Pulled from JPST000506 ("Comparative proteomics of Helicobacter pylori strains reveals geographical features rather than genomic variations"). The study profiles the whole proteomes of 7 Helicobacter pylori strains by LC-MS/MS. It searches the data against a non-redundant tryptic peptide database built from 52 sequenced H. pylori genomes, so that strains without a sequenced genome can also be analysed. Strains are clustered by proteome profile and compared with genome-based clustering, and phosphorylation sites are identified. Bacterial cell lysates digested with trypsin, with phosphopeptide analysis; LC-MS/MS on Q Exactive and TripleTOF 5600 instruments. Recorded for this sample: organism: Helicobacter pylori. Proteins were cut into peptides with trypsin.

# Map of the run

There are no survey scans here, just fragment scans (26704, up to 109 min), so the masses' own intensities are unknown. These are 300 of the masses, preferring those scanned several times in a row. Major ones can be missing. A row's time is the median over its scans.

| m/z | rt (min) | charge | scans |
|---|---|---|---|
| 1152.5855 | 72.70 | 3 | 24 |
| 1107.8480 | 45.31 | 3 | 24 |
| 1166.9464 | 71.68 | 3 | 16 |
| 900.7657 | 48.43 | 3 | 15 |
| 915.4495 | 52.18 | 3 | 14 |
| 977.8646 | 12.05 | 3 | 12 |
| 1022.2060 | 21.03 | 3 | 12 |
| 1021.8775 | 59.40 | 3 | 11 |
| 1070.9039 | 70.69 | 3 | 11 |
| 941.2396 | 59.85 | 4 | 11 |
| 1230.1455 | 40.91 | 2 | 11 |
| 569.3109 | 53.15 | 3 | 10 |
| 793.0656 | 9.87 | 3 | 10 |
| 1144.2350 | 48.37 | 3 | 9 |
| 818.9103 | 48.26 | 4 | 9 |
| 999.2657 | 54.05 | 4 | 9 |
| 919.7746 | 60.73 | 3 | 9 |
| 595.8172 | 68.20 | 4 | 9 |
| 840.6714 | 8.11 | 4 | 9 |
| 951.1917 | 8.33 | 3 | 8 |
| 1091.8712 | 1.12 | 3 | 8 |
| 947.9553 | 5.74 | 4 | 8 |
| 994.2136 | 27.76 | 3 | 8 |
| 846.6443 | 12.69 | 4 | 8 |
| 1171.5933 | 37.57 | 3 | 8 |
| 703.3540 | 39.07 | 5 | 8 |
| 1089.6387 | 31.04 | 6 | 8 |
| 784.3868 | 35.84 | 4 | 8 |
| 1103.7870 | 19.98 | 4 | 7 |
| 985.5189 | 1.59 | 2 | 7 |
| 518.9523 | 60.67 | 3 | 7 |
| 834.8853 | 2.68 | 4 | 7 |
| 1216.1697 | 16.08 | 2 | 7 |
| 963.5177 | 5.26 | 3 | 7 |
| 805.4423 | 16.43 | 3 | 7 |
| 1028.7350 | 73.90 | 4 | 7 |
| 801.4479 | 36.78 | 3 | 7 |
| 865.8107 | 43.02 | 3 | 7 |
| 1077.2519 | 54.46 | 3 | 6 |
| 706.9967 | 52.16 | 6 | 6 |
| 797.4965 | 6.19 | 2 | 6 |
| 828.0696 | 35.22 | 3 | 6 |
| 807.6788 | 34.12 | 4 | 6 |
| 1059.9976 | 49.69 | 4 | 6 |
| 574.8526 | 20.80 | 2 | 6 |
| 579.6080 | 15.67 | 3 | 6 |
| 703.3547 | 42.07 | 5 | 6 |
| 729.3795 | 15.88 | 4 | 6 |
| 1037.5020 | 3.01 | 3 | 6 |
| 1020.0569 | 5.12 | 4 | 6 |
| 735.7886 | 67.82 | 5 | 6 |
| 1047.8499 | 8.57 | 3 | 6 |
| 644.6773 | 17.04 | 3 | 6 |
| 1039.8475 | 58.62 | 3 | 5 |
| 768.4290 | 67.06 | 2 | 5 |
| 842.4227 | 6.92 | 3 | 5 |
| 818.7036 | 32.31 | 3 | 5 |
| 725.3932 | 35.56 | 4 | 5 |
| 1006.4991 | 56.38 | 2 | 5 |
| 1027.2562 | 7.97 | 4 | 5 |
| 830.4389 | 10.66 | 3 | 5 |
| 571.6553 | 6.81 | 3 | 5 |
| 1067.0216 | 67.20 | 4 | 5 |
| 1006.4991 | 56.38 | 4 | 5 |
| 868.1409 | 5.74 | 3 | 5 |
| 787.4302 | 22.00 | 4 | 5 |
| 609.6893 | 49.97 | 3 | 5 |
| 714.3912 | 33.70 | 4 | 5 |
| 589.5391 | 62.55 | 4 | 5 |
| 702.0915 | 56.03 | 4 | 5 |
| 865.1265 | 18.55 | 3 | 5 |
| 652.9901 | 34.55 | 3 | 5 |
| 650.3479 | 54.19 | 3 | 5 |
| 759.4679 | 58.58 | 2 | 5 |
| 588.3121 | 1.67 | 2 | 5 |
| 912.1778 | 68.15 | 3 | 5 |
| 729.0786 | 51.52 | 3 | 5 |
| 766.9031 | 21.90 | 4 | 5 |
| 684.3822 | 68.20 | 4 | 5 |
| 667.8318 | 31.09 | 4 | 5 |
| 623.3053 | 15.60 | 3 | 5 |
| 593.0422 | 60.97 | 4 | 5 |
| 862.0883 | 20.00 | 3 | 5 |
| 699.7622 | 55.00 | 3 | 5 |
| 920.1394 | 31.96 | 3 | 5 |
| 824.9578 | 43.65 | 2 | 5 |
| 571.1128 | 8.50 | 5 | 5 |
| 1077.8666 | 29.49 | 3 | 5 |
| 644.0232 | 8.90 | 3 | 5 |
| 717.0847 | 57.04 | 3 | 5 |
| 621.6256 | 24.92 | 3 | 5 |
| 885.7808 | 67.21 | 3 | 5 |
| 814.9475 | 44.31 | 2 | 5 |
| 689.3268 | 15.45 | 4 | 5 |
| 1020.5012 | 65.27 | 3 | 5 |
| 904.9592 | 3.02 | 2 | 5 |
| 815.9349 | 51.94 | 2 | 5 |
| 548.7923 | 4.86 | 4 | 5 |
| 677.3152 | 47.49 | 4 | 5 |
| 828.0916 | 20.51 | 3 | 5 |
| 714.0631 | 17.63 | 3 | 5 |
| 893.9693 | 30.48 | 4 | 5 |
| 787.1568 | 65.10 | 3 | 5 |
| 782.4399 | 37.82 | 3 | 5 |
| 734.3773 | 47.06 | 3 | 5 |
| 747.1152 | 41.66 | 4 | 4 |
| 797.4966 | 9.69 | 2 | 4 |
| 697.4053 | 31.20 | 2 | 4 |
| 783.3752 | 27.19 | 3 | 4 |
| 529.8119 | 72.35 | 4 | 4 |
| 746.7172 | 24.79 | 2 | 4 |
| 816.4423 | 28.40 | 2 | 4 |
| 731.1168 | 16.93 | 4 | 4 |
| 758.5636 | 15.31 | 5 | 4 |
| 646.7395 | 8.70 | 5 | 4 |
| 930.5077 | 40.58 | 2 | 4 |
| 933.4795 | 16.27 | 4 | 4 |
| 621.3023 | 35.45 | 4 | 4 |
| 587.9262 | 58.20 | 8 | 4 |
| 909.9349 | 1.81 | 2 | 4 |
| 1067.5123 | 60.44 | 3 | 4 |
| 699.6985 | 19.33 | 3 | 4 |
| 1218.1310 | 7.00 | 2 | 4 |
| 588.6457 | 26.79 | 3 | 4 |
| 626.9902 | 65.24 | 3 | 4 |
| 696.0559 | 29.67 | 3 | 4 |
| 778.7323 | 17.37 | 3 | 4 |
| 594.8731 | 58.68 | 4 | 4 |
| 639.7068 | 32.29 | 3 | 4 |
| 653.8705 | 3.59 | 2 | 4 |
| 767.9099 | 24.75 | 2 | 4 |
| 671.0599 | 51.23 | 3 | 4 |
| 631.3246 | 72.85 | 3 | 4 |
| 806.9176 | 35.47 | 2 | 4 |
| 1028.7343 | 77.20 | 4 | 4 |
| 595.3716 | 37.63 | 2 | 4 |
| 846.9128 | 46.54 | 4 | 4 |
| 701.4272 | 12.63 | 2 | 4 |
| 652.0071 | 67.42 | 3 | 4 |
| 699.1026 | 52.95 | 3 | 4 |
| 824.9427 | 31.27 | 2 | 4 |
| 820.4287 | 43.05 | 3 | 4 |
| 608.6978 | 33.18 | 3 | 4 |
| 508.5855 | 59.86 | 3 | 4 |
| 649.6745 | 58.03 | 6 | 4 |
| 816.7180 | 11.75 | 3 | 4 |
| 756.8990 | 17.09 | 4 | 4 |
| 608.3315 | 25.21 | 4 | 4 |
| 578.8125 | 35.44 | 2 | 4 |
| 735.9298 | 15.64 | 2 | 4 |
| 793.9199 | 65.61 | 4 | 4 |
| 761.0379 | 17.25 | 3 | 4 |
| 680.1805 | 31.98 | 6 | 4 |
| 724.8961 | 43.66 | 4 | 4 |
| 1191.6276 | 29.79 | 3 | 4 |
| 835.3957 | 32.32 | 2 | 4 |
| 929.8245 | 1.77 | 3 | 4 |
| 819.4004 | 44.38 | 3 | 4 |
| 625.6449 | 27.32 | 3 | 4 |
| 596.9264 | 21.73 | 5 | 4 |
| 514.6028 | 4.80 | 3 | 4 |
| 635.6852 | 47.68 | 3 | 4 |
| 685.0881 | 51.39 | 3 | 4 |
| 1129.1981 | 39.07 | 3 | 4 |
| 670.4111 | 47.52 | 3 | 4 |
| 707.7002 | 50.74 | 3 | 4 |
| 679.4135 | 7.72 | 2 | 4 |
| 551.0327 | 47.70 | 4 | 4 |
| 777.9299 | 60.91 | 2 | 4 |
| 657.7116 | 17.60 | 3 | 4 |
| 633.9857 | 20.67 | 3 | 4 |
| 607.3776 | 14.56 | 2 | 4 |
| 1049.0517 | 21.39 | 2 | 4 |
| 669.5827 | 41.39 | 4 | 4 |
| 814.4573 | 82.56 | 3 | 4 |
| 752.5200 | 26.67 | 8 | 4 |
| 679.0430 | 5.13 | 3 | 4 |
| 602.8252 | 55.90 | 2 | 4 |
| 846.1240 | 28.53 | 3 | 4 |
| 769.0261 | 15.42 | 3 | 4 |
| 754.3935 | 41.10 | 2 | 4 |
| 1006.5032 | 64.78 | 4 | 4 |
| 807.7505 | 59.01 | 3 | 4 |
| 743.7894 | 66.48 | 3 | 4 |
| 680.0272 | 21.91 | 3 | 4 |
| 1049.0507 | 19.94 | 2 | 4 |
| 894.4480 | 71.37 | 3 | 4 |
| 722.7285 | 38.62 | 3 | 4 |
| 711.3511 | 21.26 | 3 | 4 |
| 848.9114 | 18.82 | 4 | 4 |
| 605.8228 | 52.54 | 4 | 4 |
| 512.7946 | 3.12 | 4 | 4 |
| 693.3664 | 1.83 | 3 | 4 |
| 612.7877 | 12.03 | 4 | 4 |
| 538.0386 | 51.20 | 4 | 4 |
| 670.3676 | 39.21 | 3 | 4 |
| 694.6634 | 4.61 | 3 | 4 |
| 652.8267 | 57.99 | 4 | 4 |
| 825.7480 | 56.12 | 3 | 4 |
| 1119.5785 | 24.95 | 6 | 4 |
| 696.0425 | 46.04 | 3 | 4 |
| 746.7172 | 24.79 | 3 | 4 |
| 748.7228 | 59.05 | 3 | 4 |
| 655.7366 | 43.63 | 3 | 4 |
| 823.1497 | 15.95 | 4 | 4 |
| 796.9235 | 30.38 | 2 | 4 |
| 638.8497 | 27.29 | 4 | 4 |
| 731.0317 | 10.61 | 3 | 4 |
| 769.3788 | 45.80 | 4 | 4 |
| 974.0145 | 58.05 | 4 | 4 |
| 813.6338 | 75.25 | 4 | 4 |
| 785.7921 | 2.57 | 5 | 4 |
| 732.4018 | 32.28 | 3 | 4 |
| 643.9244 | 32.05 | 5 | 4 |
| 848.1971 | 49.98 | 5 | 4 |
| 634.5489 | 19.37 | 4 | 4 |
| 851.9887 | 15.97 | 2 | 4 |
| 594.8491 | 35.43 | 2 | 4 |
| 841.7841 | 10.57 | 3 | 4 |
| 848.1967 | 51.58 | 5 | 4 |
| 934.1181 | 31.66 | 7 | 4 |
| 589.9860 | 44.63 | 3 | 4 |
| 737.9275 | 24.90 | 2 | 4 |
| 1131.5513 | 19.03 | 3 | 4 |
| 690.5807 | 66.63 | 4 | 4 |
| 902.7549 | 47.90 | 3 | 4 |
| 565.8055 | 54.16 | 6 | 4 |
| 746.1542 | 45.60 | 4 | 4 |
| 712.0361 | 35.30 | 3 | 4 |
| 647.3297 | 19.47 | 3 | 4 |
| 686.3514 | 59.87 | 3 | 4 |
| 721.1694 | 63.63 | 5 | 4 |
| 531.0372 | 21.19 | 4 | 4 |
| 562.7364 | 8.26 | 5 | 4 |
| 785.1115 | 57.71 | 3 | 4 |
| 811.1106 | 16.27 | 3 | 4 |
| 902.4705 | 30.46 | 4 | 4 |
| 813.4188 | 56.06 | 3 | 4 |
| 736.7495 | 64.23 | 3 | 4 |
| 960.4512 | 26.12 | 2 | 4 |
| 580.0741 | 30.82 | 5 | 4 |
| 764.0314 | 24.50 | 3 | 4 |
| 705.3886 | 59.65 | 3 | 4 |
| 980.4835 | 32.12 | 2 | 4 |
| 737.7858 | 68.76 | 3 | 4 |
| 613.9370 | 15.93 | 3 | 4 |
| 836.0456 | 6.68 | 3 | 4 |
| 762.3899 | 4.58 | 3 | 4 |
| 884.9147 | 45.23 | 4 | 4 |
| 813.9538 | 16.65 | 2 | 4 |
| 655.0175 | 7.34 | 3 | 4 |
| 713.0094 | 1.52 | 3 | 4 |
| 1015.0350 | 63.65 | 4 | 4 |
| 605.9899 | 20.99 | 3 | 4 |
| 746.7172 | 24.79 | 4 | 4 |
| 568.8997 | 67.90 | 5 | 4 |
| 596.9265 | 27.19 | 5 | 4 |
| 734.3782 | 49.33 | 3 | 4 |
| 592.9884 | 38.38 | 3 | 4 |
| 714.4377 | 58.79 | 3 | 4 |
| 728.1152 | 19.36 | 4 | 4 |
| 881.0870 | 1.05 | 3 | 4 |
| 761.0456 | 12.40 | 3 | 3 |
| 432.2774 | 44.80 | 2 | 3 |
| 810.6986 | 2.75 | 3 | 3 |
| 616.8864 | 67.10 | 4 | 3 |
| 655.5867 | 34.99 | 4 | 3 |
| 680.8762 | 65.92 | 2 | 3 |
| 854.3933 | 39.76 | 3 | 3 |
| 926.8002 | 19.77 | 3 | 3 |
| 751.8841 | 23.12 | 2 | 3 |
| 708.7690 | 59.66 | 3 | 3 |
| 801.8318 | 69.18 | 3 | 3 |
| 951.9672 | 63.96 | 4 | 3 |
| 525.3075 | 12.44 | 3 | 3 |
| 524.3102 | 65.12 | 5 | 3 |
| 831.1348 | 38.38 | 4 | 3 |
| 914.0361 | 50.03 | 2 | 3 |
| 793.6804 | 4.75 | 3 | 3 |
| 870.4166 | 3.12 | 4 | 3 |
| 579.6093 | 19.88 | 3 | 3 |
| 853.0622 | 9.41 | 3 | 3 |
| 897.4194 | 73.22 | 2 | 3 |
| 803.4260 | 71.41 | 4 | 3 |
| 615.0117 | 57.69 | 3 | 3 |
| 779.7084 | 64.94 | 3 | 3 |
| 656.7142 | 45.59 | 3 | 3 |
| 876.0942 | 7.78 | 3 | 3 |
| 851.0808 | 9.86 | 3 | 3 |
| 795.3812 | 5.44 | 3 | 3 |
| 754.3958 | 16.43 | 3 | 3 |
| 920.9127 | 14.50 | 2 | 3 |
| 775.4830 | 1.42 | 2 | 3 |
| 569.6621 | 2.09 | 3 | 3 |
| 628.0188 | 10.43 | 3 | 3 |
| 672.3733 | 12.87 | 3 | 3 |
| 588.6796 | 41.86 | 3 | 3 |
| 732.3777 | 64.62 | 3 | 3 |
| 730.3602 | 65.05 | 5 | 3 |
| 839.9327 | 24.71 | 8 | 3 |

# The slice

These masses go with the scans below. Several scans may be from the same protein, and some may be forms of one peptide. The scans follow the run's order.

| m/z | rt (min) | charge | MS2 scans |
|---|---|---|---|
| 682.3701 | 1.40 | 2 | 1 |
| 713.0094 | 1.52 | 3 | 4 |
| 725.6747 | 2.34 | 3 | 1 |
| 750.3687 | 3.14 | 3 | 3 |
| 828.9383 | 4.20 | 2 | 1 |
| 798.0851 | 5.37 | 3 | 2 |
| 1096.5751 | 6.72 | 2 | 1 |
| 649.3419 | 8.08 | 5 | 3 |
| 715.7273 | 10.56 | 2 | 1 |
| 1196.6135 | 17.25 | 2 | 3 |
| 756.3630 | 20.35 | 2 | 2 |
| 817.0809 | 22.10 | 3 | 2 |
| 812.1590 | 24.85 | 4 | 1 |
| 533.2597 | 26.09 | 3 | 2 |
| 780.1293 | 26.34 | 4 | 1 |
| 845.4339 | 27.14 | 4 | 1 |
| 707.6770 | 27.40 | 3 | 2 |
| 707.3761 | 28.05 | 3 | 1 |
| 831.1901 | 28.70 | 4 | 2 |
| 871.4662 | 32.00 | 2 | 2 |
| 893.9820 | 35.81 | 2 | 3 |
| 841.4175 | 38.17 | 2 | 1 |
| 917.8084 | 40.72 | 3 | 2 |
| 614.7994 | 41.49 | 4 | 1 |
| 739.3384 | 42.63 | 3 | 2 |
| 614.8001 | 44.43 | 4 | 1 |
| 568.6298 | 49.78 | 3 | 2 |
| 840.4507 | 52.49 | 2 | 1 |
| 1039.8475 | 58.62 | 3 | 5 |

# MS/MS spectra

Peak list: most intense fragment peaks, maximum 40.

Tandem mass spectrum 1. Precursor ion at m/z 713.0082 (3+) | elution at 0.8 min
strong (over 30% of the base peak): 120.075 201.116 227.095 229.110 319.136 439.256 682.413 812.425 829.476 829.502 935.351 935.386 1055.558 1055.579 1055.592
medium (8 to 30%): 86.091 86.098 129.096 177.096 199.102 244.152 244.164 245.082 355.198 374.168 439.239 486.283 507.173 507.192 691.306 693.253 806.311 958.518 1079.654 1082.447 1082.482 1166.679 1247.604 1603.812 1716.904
Call: LPM[Oxidation]FDADEFPEFPVIEPK 98%
Protein: a variant or close relative of Beta sliding clamp (dnaN, O25242)
Peak identities:
y6	682.41
y9	1055.58
internal-PVIE	439.26
y7	829.48
b8	935.39
y8	958.52
b9	1082.45
internal-PM[Oxidation]FD	507.19
y2	244.16
b6	691.31
y3-H2O	355.20
imm(L/I)	86.10
internal-EFP	374.17
y4	486.28
internal-PM[Oxidation]FDAD	693.25

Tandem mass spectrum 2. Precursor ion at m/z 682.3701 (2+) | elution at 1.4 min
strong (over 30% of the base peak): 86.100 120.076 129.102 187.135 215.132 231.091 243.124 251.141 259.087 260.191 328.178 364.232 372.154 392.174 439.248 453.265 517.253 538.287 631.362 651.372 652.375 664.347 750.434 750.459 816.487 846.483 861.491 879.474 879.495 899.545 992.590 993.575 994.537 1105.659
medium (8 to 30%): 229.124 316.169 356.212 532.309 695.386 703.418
Call: EELLEVIDYLK 99%
Protein: ATP-dependent metallopeptidase FtsH/Yme1/Tma family protein (F7218_00915, A0A7K1NZ14)
Peak identities:
y7	879.47
y9	1105.66
b2	259.09
internal-IDY	392.17
y5	651.37
y6	750.43
y8	992.59
a2	231.09
y4	538.29
y7-H2O	861.49
y1-H2O	129.10
y2	260.19
internal-ELL	356.21
b6-H2O	695.39

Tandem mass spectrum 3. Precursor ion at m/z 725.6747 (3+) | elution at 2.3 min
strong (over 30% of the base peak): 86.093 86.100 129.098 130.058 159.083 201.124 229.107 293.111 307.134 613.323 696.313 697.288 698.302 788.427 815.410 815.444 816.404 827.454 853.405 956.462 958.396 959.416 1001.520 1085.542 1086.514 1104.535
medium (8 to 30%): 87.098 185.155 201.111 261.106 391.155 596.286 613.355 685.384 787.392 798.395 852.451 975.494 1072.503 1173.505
Call: no reliable match

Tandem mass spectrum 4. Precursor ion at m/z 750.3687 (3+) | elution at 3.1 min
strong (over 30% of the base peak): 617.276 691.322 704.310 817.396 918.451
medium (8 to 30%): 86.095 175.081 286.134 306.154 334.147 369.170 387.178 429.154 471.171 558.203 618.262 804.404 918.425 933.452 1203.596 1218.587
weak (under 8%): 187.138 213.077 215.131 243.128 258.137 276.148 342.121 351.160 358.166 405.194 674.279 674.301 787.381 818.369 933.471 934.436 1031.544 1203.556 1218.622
Call: FWGSNVIEIGDLTISPDEEK 99%
Protein: Chemotaxis protein CheY (AA973_01960, A0A1A9HAR0)
Peak identities:
y6	704.31
y5	617.28
y7	817.40
y8	918.45
b6	691.32
imm(L/I)	86.10
a2	306.15
b11	1218.59
y3-H2O	387.18
b7	804.40
b2	334.15
internal-PDEE	471.17
b8	933.45
b7-NH3	787.38
y3	405.19
b6-NH3	674.30
y11	1203.56
y2	276.15
y2-H2O	258.14
y9	1031.54

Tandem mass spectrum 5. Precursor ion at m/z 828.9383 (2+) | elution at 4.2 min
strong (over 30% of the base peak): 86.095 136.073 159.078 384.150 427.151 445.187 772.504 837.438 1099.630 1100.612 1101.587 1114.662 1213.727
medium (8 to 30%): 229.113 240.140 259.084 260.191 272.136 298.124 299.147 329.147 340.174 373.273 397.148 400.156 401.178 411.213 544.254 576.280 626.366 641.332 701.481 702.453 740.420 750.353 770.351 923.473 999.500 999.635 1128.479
Call: EEWVNNIANLTLLK 90%
Protein: DUF262 domain-containing protein (HGK51_04845, A0ABD7CCN1)
Peak identities:
y7	772.50
imm(L/I)	86.10
b3-H2O	427.15
b3	445.19
b4	544.25
y2	260.19
y3	373.27
b2	259.08
y6	701.48
y9	999.64

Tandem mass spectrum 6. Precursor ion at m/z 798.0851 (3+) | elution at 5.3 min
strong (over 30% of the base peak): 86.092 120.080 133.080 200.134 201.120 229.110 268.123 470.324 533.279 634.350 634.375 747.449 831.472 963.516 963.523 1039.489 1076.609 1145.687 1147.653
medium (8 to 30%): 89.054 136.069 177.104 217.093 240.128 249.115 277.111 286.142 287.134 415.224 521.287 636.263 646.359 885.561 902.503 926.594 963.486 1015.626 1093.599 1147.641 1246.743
Call: NLFETSGLESGELLAK[Carbamidomethyl]LPFNR 40%; or none of these 60%
Protein: Cytosol aminopeptidase (pepA, O25294), if the peptide is right
Peak identities:
imm(F)	120.08
y4	533.28
a2	200.13
y6	831.47
imm(L/I)	86.09
y5	646.36
y7	902.50

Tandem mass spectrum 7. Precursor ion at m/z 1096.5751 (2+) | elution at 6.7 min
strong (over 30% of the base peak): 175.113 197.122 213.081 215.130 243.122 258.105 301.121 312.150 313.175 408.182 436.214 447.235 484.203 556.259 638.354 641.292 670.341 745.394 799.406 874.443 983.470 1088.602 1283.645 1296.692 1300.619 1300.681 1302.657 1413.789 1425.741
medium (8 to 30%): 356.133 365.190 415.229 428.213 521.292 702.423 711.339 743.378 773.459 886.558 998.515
Call: not identified

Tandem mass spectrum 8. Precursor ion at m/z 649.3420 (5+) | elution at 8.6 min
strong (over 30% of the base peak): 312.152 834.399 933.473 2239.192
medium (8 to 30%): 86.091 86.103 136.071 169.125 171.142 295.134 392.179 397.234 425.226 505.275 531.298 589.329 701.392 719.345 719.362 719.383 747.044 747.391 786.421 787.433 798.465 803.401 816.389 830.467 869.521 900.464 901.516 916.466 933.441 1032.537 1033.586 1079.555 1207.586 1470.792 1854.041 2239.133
Call: LNGGAIYNLRANSLIFNNTQAVFNVLYSR 45%; or none of these 55%
Protein: Vacuolating cytotoxin domain-containing protein (RGC53_05885, A0AAW8XFZ5), if the peptide is right
Peak identities:
b9	916.47
y3	425.23
b20-NH3++	1079.56
y26-H2O++	1470.79
b8	803.40
Likely interfering peptide: GQYDLILNVVDSTNLER, 3+, precursor 650.34. Ions: y6 719.36, y7 834.40, y8 933.47, y9 1032.54

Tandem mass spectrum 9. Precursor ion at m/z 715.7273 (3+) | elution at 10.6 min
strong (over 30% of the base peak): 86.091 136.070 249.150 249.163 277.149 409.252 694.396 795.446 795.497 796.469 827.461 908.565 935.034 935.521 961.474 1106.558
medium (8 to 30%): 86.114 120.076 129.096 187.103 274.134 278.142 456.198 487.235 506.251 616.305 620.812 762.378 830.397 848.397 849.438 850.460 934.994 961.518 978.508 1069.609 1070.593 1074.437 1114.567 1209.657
Call: YLPSRYWASILTTALYVK 90%
Protein: DUF262 domain-containing protein (HGK51_04845, A0ABD7CCN1)
Peak identities:
y16++ isotope	935.52
y16++	935.03
y7	795.45
b2	277.15
a2	249.16
y3	409.25
y6	694.40
y8	908.57
b9-H2O	1106.56
b6-H2O	762.38
internal-RYW	506.25

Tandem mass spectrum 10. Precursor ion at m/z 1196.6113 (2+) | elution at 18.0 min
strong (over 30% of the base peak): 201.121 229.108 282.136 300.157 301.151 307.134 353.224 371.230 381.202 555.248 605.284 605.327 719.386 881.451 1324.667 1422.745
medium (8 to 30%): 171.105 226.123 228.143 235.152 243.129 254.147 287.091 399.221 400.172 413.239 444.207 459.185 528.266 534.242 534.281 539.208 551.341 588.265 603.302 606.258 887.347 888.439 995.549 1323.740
Call: EVAVLGGGDTAVEEAIYLANIC[Carbamidomethyl]K 90%
Protein: Thioredoxin reductase (trxB, P56431)
Peak identities:
y7	881.45
a2	201.12
y12	1422.75
y5	605.33
b3	300.16
y2	307.13
b4-H2O	381.20
b3-H2O	282.14
a4	371.23
b4	399.22
y5-NH3	588.27
b6-H2O	551.34
y4	534.28

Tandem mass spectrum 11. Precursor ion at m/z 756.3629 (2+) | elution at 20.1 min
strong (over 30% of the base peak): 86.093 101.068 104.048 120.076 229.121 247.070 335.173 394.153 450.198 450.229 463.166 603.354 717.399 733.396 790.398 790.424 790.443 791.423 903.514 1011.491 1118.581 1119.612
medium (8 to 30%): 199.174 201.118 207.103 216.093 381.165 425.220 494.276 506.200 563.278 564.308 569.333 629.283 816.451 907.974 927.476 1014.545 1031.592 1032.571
Call: MDFSQLGGLLDGMK 99%
Protein: Nucleoid-associated protein HP_0035 (HP_0035, O24876)
Peak identities:
y9	903.51
b2	247.07
y3	335.17
y8	790.42
y4	450.20
y11	1118.58
y7	733.40
imm(Q)	101.07
b4-H2O	463.17
b3	394.15
y10-NH3	1014.55
y5	563.28
y10	1031.59

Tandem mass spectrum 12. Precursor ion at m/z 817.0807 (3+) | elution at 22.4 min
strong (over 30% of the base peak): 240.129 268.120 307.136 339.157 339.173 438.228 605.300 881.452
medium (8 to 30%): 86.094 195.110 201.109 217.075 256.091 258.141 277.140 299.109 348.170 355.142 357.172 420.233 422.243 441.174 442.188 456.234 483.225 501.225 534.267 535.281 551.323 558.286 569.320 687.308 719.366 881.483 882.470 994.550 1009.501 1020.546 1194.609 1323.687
Call: E[Carbamidomethyl]VAVLGGGDTAVEEAIYLANIC[Carbamidomethyl]K 50%; or [Carbamidomethyl]-EVAVLGGGDTAVEEAIYLANIC[Carbamidomethyl]K 10%; or none of these 40%
The site of the modification is ambiguous.
Protein: Thioredoxin reductase (trxB, P56431), if the peptide is right
Peak identities (top candidate):
b4-H2O	438.23
y7	881.45
y5	605.30
b2-H2O	268.12
y2	307.14
b3-H2O	339.17
y10	1194.61
y8	994.55
b4	456.23
imm(L/I)	86.09
b3	357.17
y7 isotope	882.47
b5-H2O	551.32
y4	534.27
y3	420.23
a2	258.14
b5	569.32
b11-H2O	1009.50
y11	1323.69

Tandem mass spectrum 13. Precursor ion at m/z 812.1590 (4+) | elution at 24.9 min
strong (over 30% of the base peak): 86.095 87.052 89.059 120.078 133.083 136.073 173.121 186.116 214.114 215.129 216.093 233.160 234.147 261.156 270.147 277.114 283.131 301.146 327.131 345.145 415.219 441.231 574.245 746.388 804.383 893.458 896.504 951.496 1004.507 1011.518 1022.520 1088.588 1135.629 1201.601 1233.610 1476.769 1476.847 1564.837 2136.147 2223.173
Call: FLTAQNYNNIFENTVLNNLEFEDNLKK 60%; or none of these 40%
Protein: DUF262 domain-containing protein (HGK51_04845, A0ABD7CCN1), if the peptide is right
Peak identities:
y12	1476.77
imm(L/I)	86.10
imm(F)	120.08
y8	1022.52
imm(N)	87.05
imm(Y)	136.07
y9	1135.63
a2	233.16
y7	893.46
b2	261.16
internal-TAQ	301.15
y8-H2O	1004.51
b4-H2O	415.22
y6	746.39
y16-H2O++	951.50

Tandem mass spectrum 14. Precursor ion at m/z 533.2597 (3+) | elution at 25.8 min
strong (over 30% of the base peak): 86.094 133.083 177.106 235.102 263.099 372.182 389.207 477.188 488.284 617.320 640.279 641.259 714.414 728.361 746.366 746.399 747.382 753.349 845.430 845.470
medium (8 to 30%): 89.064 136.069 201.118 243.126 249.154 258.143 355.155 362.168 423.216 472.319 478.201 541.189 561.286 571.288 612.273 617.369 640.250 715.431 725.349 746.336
Call: DFVDYIVEEVNQK 99%
Protein: Uncharacterized metallophosphoesterase HP_1044 (HP_1044, O25685)
Peak identities:
y5	617.32
y7	845.43
a2	235.10
y6	746.37
y3	389.21
b6	753.35
y4	488.28
b2	263.10
y6-H2O	728.36
b4	477.19
imm(L/I)	86.09
y3-NH3	372.18
b5	640.25
b3	362.17
y7++	423.22
y9++	561.29
a6	725.35
y2-NH3	258.14

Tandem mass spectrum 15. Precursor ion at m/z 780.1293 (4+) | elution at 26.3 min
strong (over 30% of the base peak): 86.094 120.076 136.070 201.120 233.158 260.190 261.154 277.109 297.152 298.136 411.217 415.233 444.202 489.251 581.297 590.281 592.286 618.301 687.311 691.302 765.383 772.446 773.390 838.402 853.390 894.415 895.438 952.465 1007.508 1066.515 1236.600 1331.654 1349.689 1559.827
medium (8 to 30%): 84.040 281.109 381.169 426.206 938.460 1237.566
Call: FLTAQNYNNIFENTVLNNLEFEDNLK 90%
Protein: DUF262 domain-containing protein (HGK51_04845, A0ABD7CCN1)
Peak identities:
y6	765.38
imm(L/I)	86.09
y7	894.42
y4	489.25
a1	120.08
y5	618.30
internal-ENTV	444.20
internal-TV	201.12
a2	233.16
y2	260.19
y8	1007.51
b2	261.15
b7	838.40
y11-NH3	1331.65
b4-H2O	415.23
b8	952.47
b9	1066.52

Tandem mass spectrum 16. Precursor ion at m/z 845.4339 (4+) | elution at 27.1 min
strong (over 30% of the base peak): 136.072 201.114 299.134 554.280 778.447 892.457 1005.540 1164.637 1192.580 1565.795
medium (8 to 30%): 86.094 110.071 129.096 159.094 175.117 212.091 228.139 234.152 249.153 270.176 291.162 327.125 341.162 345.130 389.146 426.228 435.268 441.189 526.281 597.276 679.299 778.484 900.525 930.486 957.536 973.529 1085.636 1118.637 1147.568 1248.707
Call: LGVEAEVHGIIGATENMIGPAAYK[Carbamidomethyl]PDDILISK 15%; or LGVEAEVHGIIGATENMIGPAAYKPD[Carbamidomethyl]DILISK 10%; or LGVEAEVHGIIGATENMIGPAAYKPDD[Carbamidomethyl]ILISK 10%; or none of these 65%
The site of the modification is ambiguous.
Protein: Cytosol aminopeptidase (pepA, O25294), if the peptide is right
Peak identities (top candidate):
b10	1005.54
b9	892.46
b23++	1147.57
y10	1248.71
y8	900.53
imm(L/I)	86.09
b3	270.18
imm(H)	110.07
y9	1085.64
y2	234.15
b11	1118.64

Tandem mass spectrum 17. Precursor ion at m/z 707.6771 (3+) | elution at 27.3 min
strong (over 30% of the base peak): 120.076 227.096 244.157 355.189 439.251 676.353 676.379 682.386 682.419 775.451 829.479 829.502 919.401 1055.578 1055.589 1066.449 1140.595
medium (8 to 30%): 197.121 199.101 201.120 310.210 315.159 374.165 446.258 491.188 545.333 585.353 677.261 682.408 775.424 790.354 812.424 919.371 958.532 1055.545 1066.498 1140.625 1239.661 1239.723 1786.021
Relative to scan 1, the neutral mass is about 15.99 Da lighter. The peaks in common include scan 1's y2, y6, y7, y8 and y9. Moved by the same mass: that scan's b8 to 919.40, b9 to 1066.45.
Call: LPMFDADEFPEFPVIEPK 70%; or LPMFDADEFPEFPIIDPK 20%
The fragments do not clearly separate these candidates.
Protein: a variant or close relative of Beta sliding clamp (dnaN, O25242), if the peptide is right
Peak identities (top candidate):
y6	682.42
y2	244.16
y9	1055.58
b8	919.40
internal-PVIE	439.25
b9	1066.45
y7	829.48
y3-H2O	355.19
internal-EFP	374.17
b7	790.35
y7-NH3	812.42
y8	958.53
internal-PMFDAD	677.26
internal-PVI	310.21
y5	585.35

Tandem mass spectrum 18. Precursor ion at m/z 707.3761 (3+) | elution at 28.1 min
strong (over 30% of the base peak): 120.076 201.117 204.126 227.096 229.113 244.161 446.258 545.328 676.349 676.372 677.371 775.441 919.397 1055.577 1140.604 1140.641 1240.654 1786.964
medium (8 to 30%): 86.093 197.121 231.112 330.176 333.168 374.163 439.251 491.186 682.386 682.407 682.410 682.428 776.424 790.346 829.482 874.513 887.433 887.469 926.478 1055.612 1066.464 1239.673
Call: LPMFDADEFPKFPVIEPK 80%; or none of these 20%
Protein: a variant or close relative of Beta sliding clamp (dnaN, O25242), if the peptide is right
Peak identities:
y2	244.16
b8	919.40
y7	829.48
y6	682.41
a1	86.09
b9	1066.46
b7	790.35

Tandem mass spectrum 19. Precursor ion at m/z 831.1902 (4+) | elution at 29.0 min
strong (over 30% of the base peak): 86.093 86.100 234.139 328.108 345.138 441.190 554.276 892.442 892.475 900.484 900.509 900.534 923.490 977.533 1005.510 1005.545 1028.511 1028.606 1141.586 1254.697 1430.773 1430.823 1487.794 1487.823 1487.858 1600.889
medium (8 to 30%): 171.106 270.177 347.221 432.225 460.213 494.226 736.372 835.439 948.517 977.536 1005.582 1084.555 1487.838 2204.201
Call: LGVEAEVHGIIGATENMIGPAAYKPDDILISK 90%
Protein: Cytosol aminopeptidase (pepA, O25294)
Peak identities:
b10	1005.55
y8	900.51
y14	1487.82
y2	234.14
internal-PDD	328.11
internal-PDDI	441.19
internal-PDDIL	554.28
y15	1600.89
b9	892.44
a1	86.09
internal-TEN	345.14
y9	1028.61
y17++	923.49
y13	1430.77
y3	347.22
b8	835.44
y21	2204.20
b3	270.18
b2	171.11
a10	977.54

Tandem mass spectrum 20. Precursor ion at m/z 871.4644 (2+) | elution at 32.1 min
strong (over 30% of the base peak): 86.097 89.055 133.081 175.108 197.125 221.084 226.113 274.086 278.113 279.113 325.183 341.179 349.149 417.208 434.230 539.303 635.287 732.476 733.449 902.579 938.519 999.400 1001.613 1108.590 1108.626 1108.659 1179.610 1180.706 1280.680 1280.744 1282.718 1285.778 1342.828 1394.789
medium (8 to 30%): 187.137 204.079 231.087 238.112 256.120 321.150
Call: YGGAITAGLFLNEFIR 90%
Protein: Cytosol aminopeptidase (pepA, O25294)
Peak identities:
b3	278.11
y7	938.52
b4	349.15
y11	1280.68
imm(L/I)	86.10
y9	1108.63
b2	221.08
b3 isotope	279.11
y10	1179.61
a4	321.15

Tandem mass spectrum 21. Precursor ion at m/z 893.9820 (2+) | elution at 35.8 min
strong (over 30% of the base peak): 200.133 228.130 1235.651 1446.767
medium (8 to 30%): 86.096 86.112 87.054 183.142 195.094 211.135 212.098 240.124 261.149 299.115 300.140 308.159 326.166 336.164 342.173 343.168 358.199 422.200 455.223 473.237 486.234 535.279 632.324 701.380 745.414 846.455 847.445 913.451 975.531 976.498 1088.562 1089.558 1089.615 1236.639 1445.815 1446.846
Call: [Carbamidomethyl]-GINPLFLETLENLEK 65%; or none of these 35%
Protein: Phosphogluconate dehydratase (edd, P56111), if the peptide is right
Peak identities:
a2	200.13
b2	228.13
y10	1235.65
b3	342.17
y7	846.46
y6	745.41
y12	1445.82
imm(L/I)	86.10
y5	632.32
y7 isotope	847.45
y8	975.53
b5-NH3	535.28
internal-PLFLET	701.38
y9	1088.56
y10 isotope	1236.64
b4-NH3	422.20
a1	87.05

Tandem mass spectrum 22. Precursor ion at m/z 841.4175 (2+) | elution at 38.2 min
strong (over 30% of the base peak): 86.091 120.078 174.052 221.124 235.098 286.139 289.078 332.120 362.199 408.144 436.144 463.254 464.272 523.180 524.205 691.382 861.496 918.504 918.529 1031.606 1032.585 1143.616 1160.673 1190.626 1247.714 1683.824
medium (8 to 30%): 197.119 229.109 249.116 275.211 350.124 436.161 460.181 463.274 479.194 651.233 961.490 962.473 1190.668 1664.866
Call: [Acetyl]-MDFSQLGGLLDGMKK 99%
Protein: Nucleoid-associated protein HP_0035 (HP_0035, O24876)
Peak identities:
y9	918.50
y10	1031.61
imm(F)	120.08
b2	289.08
b1	174.05
b4	523.18
y8	861.50
y6	691.38
internal-LDG	286.14
a3	408.14
y4	463.27
b3	436.16
y2	275.21
b5	651.23

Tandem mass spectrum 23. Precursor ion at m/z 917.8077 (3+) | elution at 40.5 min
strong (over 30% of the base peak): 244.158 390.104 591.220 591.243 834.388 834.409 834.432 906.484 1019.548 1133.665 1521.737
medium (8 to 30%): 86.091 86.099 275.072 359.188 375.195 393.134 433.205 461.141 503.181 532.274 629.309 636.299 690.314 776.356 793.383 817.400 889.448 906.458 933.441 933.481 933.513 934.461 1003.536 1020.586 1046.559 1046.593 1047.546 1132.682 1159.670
Call: LPATYVNFLLC[Carbamidomethyl]NDALIVPTYNDPK 90%
Protein: Agmatine/peptidylarginine deiminase (HG562_00245, A0AAE7P5M7)
Peak identities:
internal-PTYND	591.24
y7	834.41
y2	244.16
internal-C[Carbamidomethyl]ND	390.10
b9	1019.55
b8	906.48
b13	1521.74
y8	933.48
y9	1046.56
internal-PATYV	532.27
y7-NH3	817.40
imm(L/I)	86.10
internal-C[Carbamidomethyl]NDA	461.14
b8-NH3	889.45
y10	1159.67
y3	359.19
y5	636.30
y9 isotope	1047.55
internal-PATY	433.21
b10	1132.68

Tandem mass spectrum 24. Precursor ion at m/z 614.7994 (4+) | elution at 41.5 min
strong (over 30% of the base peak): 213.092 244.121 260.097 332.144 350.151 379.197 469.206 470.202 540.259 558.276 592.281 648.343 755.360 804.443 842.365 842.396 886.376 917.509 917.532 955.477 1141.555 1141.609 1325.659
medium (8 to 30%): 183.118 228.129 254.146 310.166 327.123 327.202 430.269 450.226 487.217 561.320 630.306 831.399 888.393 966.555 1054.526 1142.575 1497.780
Call: QVVC[Carbamidomethyl]AASDGATAALSVISYLEHH[Carbamidomethyl] 55%; or QVVC[Carbamidomethyl]AASDGATAALSVISYLEH[Carbamidomethyl]H 35%
The site of the modification is ambiguous.
Protein: Thioredoxin reductase (trxB, P56431)
Peak identities (top candidate):
y7	955.48
y15-H2O++	804.44
y1	213.09
b5-H2O	540.26
y11	1325.66
b5	558.28
y5	755.36
y2-H2O	332.14
y4	592.28
b4-H2O	469.21
y2	350.15
y6	842.37
y9	1141.56
b4-NH3	470.20
b3-NH3	310.17
b4	487.22
y8	1054.53
b3	327.20
y13	1497.78
b8	831.40
y9 isotope	1142.58
b9	888.39
b2	228.13

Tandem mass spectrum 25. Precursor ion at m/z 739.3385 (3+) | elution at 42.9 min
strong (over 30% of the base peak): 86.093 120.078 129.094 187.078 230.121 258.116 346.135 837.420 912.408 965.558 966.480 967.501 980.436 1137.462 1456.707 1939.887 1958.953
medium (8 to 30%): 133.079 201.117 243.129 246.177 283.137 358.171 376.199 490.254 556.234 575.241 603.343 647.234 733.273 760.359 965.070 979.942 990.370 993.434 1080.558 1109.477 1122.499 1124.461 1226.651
Call: AWSDDGKDDFLESFLDEVK 99%
Protein: Uncharacterized protein (BIZ48_06890, A0A1Q9JCB1)
Peak identities:
y7	837.42
a2	230.12
y17	1958.95
b2	258.12
y8	966.48
b10	1137.46
imm(F)	120.08
y17++ isotope	980.44
y12	1456.71
b16-H2O++	912.41
y10	1226.65
y17++	979.94
b9	990.37
y4	490.25
y5	603.34
y2	246.18

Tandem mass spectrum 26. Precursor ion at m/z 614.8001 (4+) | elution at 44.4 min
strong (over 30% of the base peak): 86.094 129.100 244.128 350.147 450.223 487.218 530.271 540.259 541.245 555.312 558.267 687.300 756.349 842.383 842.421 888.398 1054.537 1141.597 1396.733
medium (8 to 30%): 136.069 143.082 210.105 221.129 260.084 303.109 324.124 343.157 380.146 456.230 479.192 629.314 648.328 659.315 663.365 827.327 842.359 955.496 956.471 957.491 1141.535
Call: QVVC[Carbamidomethyl]AASDGATAALSVISYLEHH[Carbamidomethyl] 40%; or QVVC[Carbamidomethyl]AASDGATAALSVISYLEH[Carbamidomethyl]H 35%; or none of these 25%
The site of the modification is ambiguous.
Protein: Thioredoxin reductase (trxB, P56431), if the peptide is right
Peak identities (top candidate):
y6	842.38
y8	1054.54
b5	558.27
y2	350.15
internal-ATA	244.13
imm(L/I)	86.09
b9	888.40
b4	487.22
b5-NH3	541.25
y12	1396.73
b5-H2O	540.26
a5	530.27
internal-AA	143.08
y7	955.50
y11++	663.37
y9	1141.54
internal-C[Carbamidomethyl]AA	303.11
y3	479.19
internal-SDG	260.08
b6	629.31

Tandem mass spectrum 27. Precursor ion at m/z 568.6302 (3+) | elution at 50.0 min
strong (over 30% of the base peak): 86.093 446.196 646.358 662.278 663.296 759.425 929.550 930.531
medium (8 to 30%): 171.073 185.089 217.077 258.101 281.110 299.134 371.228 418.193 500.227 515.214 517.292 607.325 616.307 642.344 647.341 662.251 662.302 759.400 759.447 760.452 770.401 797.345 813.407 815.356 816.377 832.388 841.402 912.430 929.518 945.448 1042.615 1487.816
Call: TDPSNFLGILEQEIK 99%
Protein: Uncharacterized protein (BIZ48_06890, A0A1Q9JCB1)
Peak identities:
y6	759.43
y5	646.36
b6	662.28
internal-PSNF	446.20
y9	1042.62
b8	832.39
internal-PSN	299.13
y4	517.29
y8	929.52
b2	217.08
y13	1487.82
b5	515.21
b8-NH3	815.36
internal-PSNFLG	616.31
y3-H2O	371.23
b9	945.45

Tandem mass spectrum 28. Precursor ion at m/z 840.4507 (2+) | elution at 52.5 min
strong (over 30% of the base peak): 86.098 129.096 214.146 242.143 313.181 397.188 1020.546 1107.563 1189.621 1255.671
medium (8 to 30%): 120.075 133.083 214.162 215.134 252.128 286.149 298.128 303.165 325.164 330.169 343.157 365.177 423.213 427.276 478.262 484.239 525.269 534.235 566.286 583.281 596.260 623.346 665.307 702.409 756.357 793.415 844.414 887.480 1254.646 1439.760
Call: [Carbamidomethyl]-ALALFSGGLDSLLSMK 70%; or none of these 30%
Protein: tRNA (5-methylaminomethyl-2-thiouridylate)-methyltransferase (A0A6F8EMU0), if the peptide is right
Peak identities:
b3	313.18
b2	242.14
imm(L/I)	86.10
y11	1107.56
y10	1020.55
a2	214.16
b9	887.48
y7	793.42
internal-GGLD	343.16
y4	478.26
y3	365.18
y12	1254.65

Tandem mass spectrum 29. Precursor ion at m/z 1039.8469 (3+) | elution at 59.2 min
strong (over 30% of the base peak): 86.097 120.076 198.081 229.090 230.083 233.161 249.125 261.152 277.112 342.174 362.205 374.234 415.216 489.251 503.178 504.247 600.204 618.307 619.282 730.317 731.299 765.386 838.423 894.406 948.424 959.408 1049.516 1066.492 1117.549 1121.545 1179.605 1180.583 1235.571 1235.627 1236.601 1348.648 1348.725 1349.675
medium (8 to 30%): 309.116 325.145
Same neutral mass as scan 15, at another charge, but 33 min later. Recurring here: that scan's b2, b9, y4, y5, y6 and y7.
Call: FLTAQNYNNIFENTVLNNLEFEDNLK 99%
Protein: DUF262 domain-containing protein (HGK51_04845, A0ABD7CCN1)
Peak identities:
y6	765.39
y7	894.41
a1	120.08
internal-NN	229.09
a2	233.16
b7	838.42
imm(L/I)	86.10
b10	1179.61
y3	374.23
internal-FE-CO	249.13
b2	261.15
y10	1235.57
y9	1121.55
y4	489.25
internal-NNI	342.17
internal-FE	277.11
b9	1066.49
b3	362.21
y8++	504.25
y5	618.31
y11	1348.65
b4-H2O	415.22

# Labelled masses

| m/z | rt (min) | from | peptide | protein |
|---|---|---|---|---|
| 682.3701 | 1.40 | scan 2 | EELLEVIDYLK | ATP-dependent metallopeptidase FtsH/Yme1/Tma family protein (A0A7K1NZ14) |
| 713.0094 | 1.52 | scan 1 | LPM[Oxidation]FDADEFPEFPVIEPK | a variant or close relative of dnaN |
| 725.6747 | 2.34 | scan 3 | no label | - |
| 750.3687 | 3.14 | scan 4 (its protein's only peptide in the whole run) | FWGSNVIEIGDLTISPDEEK | Chemotaxis protein CheY (A0A1A9HAR0) (rests on one peptide) |
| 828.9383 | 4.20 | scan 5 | EEWVNNIANLTLLK | DUF262 domain-containing protein (A0ABD7CCN1) |
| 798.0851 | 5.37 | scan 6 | NLFETSGLESGELLAK[Carbamidomethyl]LPFNR (only a guess) | pepA, if the peptide is right |
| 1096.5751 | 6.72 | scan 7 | no label | - |
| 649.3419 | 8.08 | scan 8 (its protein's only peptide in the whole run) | LNGGAIYNLRANSLIFNNTQAVFNVLYSR (only a guess) | Vacuolating cytotoxin domain-containing protein (A0AAW8XFZ5), if the peptide is right (rests on one peptide) |
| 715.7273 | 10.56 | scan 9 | YLPSRYWASILTTALYVK | DUF262 domain-containing protein (A0ABD7CCN1) |
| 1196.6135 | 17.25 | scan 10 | EVAVLGGGDTAVEEAIYLANIC[Carbamidomethyl]K | trxB |
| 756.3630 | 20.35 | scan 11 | MDFSQLGGLLDGMK | HP_0035 |
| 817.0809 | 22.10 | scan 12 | E[Carbamidomethyl]VAVLGGGDTAVEEAIYLANIC[Carbamidomethyl]K (only a guess) | trxB, if the peptide is right |
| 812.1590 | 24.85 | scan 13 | FLTAQNYNNIFENTVLNNLEFEDNLKK (uncertain) | DUF262 domain-containing protein (A0ABD7CCN1), if the peptide is right |
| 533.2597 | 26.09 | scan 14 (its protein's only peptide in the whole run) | DFVDYIVEEVNQK | HP_1044 (rests on one peptide) |
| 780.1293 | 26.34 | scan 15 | FLTAQNYNNIFENTVLNNLEFEDNLK | DUF262 domain-containing protein (A0ABD7CCN1) |
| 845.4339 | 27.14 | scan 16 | LGVEAEVHGIIGATENMIGPAAYK[Carbamidomethyl]PDDILISK (only a guess) | pepA, if the peptide is right |
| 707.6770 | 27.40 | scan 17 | LPMFDADEFPEFPVIEPK (uncertain) | a variant or close relative of dnaN, if the peptide is right |
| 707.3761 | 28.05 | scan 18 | LPMFDADEFPKFPVIEPK (uncertain) | a variant or close relative of dnaN, if the peptide is right |
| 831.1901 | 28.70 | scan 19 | LGVEAEVHGIIGATENMIGPAAYKPDDILISK | pepA |
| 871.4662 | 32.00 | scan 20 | YGGAITAGLFLNEFIR | pepA |
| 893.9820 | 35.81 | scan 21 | [Carbamidomethyl]-GINPLFLETLENLEK (uncertain) | edd, if the peptide is right |
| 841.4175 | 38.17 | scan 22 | [Acetyl]-MDFSQLGGLLDGMKK | HP_0035 |
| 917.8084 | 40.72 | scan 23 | LPATYVNFLLC[Carbamidomethyl]NDALIVPTYNDPK | Agmatine/peptidylarginine deiminase (A0AAE7P5M7) |
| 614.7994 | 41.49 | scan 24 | QVVC[Carbamidomethyl]AASDGATAALSVISYLEHH[Carbamidomethyl] (site uncertain) | trxB |
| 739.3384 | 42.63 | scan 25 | AWSDDGKDDFLESFLDEVK | Uncharacterized protein (A0A1Q9JCB1) |
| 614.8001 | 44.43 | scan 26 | QVVC[Carbamidomethyl]AASDGATAALSVISYLEHH[Carbamidomethyl] (only a guess) | trxB, if the peptide is right |
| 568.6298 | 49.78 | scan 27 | TDPSNFLGILEQEIK | Uncharacterized protein (A0A1Q9JCB1) |
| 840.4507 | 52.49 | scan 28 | [Carbamidomethyl]-ALALFSGGLDSLLSMK (uncertain) | tRNA (5-methylaminomethyl-2-thiouridylate)-methyltransferase (A0A6F8EMU0), if the peptide is right |
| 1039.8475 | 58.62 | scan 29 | FLTAQNYNNIFENTVLNNLEFEDNLK | DUF262 domain-containing protein (A0ABD7CCN1) |

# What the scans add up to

- Scans 5, 9, 15 and 29: 3 peptides of DUF262 domain-containing protein (HGK51_04845, A0ABD7CCN1). These scans cover residues 125-150, 334-351 and 484-497 of its 581 residues. Scan 13 may belong here too.
- Scans 10 and 24: 2 peptides of Thioredoxin reductase (trxB, P56431). These scans cover residues 145-167 and 289-311 of its 311 residues. Scans 12 and 26 may belong here too.
- Scans 11 and 22: 2 peptides of Nucleoid-associated protein HP_0035 (HP_0035, O24876). These scans cover residues 1-15 of its 97 residues.
- Scans 19 and 20: 2 peptides of Cytosol aminopeptidase (pepA, O25294). These scans cover residues 298-329 and 433-448 of its 496 residues. Scans 6 and 16 may belong here too.
- Scans 25 and 27: 2 peptides of Uncharacterized protein (BIZ48_06890, A0A1Q9JCB1). These scans cover residues 14-32 and 36-50 of its 666 residues.